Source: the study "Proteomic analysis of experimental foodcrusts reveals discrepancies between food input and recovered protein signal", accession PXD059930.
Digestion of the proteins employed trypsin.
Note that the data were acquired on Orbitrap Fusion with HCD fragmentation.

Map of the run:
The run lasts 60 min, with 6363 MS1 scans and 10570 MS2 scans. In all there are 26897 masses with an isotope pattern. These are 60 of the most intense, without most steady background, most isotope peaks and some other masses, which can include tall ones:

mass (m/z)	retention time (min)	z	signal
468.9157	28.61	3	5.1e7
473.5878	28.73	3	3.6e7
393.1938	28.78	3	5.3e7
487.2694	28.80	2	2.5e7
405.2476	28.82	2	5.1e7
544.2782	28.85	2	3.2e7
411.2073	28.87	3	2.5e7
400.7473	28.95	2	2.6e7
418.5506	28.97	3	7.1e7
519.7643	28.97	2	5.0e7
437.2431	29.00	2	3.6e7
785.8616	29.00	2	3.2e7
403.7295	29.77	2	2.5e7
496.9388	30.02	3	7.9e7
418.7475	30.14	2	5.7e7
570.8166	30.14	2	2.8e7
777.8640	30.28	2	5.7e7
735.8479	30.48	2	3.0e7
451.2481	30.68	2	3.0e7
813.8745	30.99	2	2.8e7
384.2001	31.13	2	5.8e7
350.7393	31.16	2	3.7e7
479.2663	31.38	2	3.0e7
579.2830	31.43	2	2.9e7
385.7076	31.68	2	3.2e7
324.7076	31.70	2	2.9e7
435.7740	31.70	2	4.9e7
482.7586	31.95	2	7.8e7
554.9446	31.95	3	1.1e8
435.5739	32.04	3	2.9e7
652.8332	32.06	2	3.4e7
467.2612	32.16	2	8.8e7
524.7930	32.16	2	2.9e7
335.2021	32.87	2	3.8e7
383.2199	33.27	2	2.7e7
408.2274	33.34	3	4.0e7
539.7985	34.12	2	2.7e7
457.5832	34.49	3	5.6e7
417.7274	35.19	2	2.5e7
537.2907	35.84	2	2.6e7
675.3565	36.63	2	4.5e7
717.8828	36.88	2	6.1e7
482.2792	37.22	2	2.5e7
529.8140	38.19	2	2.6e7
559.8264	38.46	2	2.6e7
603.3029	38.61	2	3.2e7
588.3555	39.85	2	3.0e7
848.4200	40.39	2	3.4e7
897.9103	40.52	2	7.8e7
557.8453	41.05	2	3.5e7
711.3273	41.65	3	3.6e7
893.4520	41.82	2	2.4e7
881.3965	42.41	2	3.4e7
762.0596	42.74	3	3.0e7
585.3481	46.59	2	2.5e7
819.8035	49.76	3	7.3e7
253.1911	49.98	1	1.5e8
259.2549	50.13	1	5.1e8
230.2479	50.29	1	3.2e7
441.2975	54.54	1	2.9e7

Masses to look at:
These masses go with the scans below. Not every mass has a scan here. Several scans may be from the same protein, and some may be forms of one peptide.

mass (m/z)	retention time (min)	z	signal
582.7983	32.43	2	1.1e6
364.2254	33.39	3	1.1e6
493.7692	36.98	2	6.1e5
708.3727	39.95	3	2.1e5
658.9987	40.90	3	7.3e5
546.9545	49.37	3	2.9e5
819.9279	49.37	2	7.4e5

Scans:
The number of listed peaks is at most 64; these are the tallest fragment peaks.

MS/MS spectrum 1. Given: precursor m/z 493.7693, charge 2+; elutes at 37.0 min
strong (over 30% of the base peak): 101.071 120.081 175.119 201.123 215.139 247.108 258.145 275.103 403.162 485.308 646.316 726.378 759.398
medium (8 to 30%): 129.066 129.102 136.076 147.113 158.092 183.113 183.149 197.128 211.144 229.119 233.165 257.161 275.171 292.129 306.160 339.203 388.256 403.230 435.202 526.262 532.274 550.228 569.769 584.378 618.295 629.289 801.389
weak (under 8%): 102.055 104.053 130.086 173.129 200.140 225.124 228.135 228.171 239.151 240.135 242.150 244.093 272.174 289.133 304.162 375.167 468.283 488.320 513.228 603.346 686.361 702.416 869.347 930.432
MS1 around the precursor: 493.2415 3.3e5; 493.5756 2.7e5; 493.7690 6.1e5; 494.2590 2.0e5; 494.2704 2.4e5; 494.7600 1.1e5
Possible sequences:
- (pyro)-QYQVPLQK (prob. 0.99)
Fragment annotation: 147.113 is y1, 275.171 is y2, 388.256 is y3, 485.308 is y4, 584.378 is y5, 275.103 is b2, 403.162 is b3, 129.102 is y1-18, 130.086 is y1-17, 257.161 is y2-18, 258.145 is y2-17, 468.283 is y4-17, 247.108 is a2, 375.167 is a3, 339.203 is int(PLQ), 101.071 is Q immonium, 136.076 is Y immonium

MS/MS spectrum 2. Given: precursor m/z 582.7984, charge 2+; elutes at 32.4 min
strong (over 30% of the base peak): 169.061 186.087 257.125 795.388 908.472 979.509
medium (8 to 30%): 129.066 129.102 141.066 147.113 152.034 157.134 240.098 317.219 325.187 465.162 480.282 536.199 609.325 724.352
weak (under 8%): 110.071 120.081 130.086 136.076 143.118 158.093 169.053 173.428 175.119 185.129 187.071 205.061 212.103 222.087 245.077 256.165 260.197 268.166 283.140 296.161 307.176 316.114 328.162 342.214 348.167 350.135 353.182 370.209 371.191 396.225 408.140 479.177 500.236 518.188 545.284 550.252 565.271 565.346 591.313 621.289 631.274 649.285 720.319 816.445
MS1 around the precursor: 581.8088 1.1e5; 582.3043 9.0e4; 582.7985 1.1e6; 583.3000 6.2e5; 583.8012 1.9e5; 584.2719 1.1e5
Possible sequences:
- GQALADEYGIK (prob. 0.99)
Fragment annotation: 147.113 is y1, 260.197 is y2, 317.219 is y3, 480.282 is y4, 609.325 is y5, 724.352 is y6, 795.388 is y7, 908.472 is y8, 979.509 is y9, 186.087 is b2, 257.125 is b3, 370.209 is b4, 129.102 is y1-18, 130.086 is y1-17, 591.313 is y5-18, 296.161 is y5-18^2, 545.284 is y10-18^2, 169.061 is b2-17, 240.098 is b3-17, 353.182 is b4-17, 158.093 is a2, 342.214 is a4, 157.134 is int(AL-28), 185.129 is int(AL), 187.071 is int(AD), 245.077 is int(DE), 256.165 is int(ALA), 316.114 is int(ADE), 350.135 is int(EYG), 371.191 is int(ALAD), 408.140 is int(DEY), 465.162 is int(DEYG), 479.177 is int(ADEY), 136.076 is Y immonium

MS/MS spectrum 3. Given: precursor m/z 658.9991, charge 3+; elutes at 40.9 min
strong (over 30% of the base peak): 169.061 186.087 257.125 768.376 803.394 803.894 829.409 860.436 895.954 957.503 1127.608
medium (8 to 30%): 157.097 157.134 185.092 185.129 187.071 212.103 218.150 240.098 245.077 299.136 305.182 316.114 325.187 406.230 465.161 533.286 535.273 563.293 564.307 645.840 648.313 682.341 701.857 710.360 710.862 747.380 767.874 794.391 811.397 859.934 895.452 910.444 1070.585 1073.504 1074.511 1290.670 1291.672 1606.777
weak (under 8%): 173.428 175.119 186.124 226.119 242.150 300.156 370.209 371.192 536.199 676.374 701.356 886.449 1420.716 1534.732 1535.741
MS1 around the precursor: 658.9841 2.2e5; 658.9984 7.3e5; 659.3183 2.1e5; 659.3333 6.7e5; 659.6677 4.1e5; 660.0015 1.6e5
Relative to scan 2, the neutral mass is about 810.39 Da heavier. Shared peaks include that scan's b2, b3 and b4. Moved by the same mass: scan 2's y1 to 957.503 (y8 here), y2 to 1070.585 (y9 here), y3 to 1127.608 (y10 here), y4 to 1290.670 (y11 here), y6 to 1534.732 (y13 here).
Possible sequences:
- GQALADEYGIKFFETSAK (prob. 0.99)
Fragment annotation: 218.150 is y2, 305.182 is y3, 406.230 is y4, 535.273 is y5, 682.341 is y6, 829.409 is y7, 957.503 is y8, 1070.585 is y9, 1127.608 is y10, 564.307 is y10^2, 1290.670 is y11, 645.840 is y11^2, 710.360 is y12^2, 1534.732 is y13, 767.874 is y13^2, 803.394 is y14^2, 859.934 is y15^2, 895.452 is y16^2, 186.087 is b2, 257.125 is b3, 370.209 is b4, 811.397 is y7-18, 701.356 is y12-18^2, 794.391 is y14-18^2, 886.449 is y16-18^2, 169.061 is b2-17, 240.098 is b3-17, 157.134 is int(AL-28), 185.129 is int(AL), 187.071 is int(AD), 245.077 is int(DE), 300.156 is int(LAD), 316.114 is int(ADE), 371.192 is int(ALAD), 465.161 is int(DEYG), 701.857 is y12-18^2 iso1, 710.862 is y12^2 iso1, 768.376 is y13^2 iso1, 803.894 is y14^2 iso1, 895.954 is y16^2 iso1, 1291.672 is y11 iso1, 1535.741 is y13 iso1

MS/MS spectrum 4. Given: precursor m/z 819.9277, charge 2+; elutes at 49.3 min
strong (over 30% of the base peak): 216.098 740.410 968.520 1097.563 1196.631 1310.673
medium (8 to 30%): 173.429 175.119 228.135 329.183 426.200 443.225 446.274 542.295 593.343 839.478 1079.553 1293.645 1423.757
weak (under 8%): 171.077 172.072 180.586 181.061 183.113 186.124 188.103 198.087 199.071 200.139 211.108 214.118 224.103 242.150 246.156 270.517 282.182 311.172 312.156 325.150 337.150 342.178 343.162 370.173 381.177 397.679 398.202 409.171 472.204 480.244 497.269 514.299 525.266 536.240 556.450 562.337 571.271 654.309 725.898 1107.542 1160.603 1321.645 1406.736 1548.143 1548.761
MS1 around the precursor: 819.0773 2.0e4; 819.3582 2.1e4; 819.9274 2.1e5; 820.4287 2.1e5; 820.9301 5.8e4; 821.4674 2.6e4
Possible sequences:
- TNLNVEEVFFSIAR (prob. 0.99)
Fragment annotation: 175.119 is y1, 246.156 is y2, 446.274 is y4, 593.343 is y5, 740.410 is y6, 839.478 is y7, 968.520 is y8, 1097.563 is y9, 1196.631 is y10, 1310.673 is y11, 1423.757 is y12, 216.098 is b2, 329.183 is b3, 443.225 is b4, 542.295 is b5, 1079.553 is y9-18, 1293.645 is y11-17, 1406.736 is y12-17, 198.087 is b2-18, 199.071 is b2-17, 311.172 is b3-18, 312.156 is b3-17, 426.200 is b4-17, 525.266 is b5-17, 654.309 is b6-17, 188.103 is a2, 514.299 is a5, 186.124 is int(NV-28), 200.139 is int(NL-28), 214.118 is int(NV), 228.135 is int(NL), 325.150 is int(NVE-18), 342.178 is int(NLN), 343.162 is int(NVE), 472.204 is int(NVEE)

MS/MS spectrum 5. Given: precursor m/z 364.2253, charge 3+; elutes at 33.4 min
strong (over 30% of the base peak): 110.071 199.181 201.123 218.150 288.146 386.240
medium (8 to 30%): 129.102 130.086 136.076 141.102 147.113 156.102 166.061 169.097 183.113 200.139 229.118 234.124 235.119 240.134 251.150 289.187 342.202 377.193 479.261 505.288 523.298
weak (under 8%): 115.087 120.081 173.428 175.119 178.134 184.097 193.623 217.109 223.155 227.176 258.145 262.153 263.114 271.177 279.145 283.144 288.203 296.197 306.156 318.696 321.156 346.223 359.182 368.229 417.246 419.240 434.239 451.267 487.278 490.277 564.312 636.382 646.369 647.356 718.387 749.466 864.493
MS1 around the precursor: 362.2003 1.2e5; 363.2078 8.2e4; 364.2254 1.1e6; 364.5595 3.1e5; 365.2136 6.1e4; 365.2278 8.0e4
Possible sequences: none found

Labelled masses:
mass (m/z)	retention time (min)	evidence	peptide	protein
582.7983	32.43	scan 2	GQALADEYGIK	RAB1BV
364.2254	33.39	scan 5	unknown	-
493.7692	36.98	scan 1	(pyro)-QYQVPLQK	Malic enzyme (A0A0J8B665)
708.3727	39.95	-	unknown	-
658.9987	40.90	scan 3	GQALADEYGIKFFETSAK	RAB1BV
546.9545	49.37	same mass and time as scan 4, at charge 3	TNLNVEEVFFSIAR	RAB1BV
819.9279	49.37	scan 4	TNLNVEEVFFSIAR	RAB1BV

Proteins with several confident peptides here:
- Scans 2, 3 and 4: 3 peptides of Ras-related protein RAB1BV (RAB1BV, Q39433). These scans cover residues 144-175 of its 215 residues.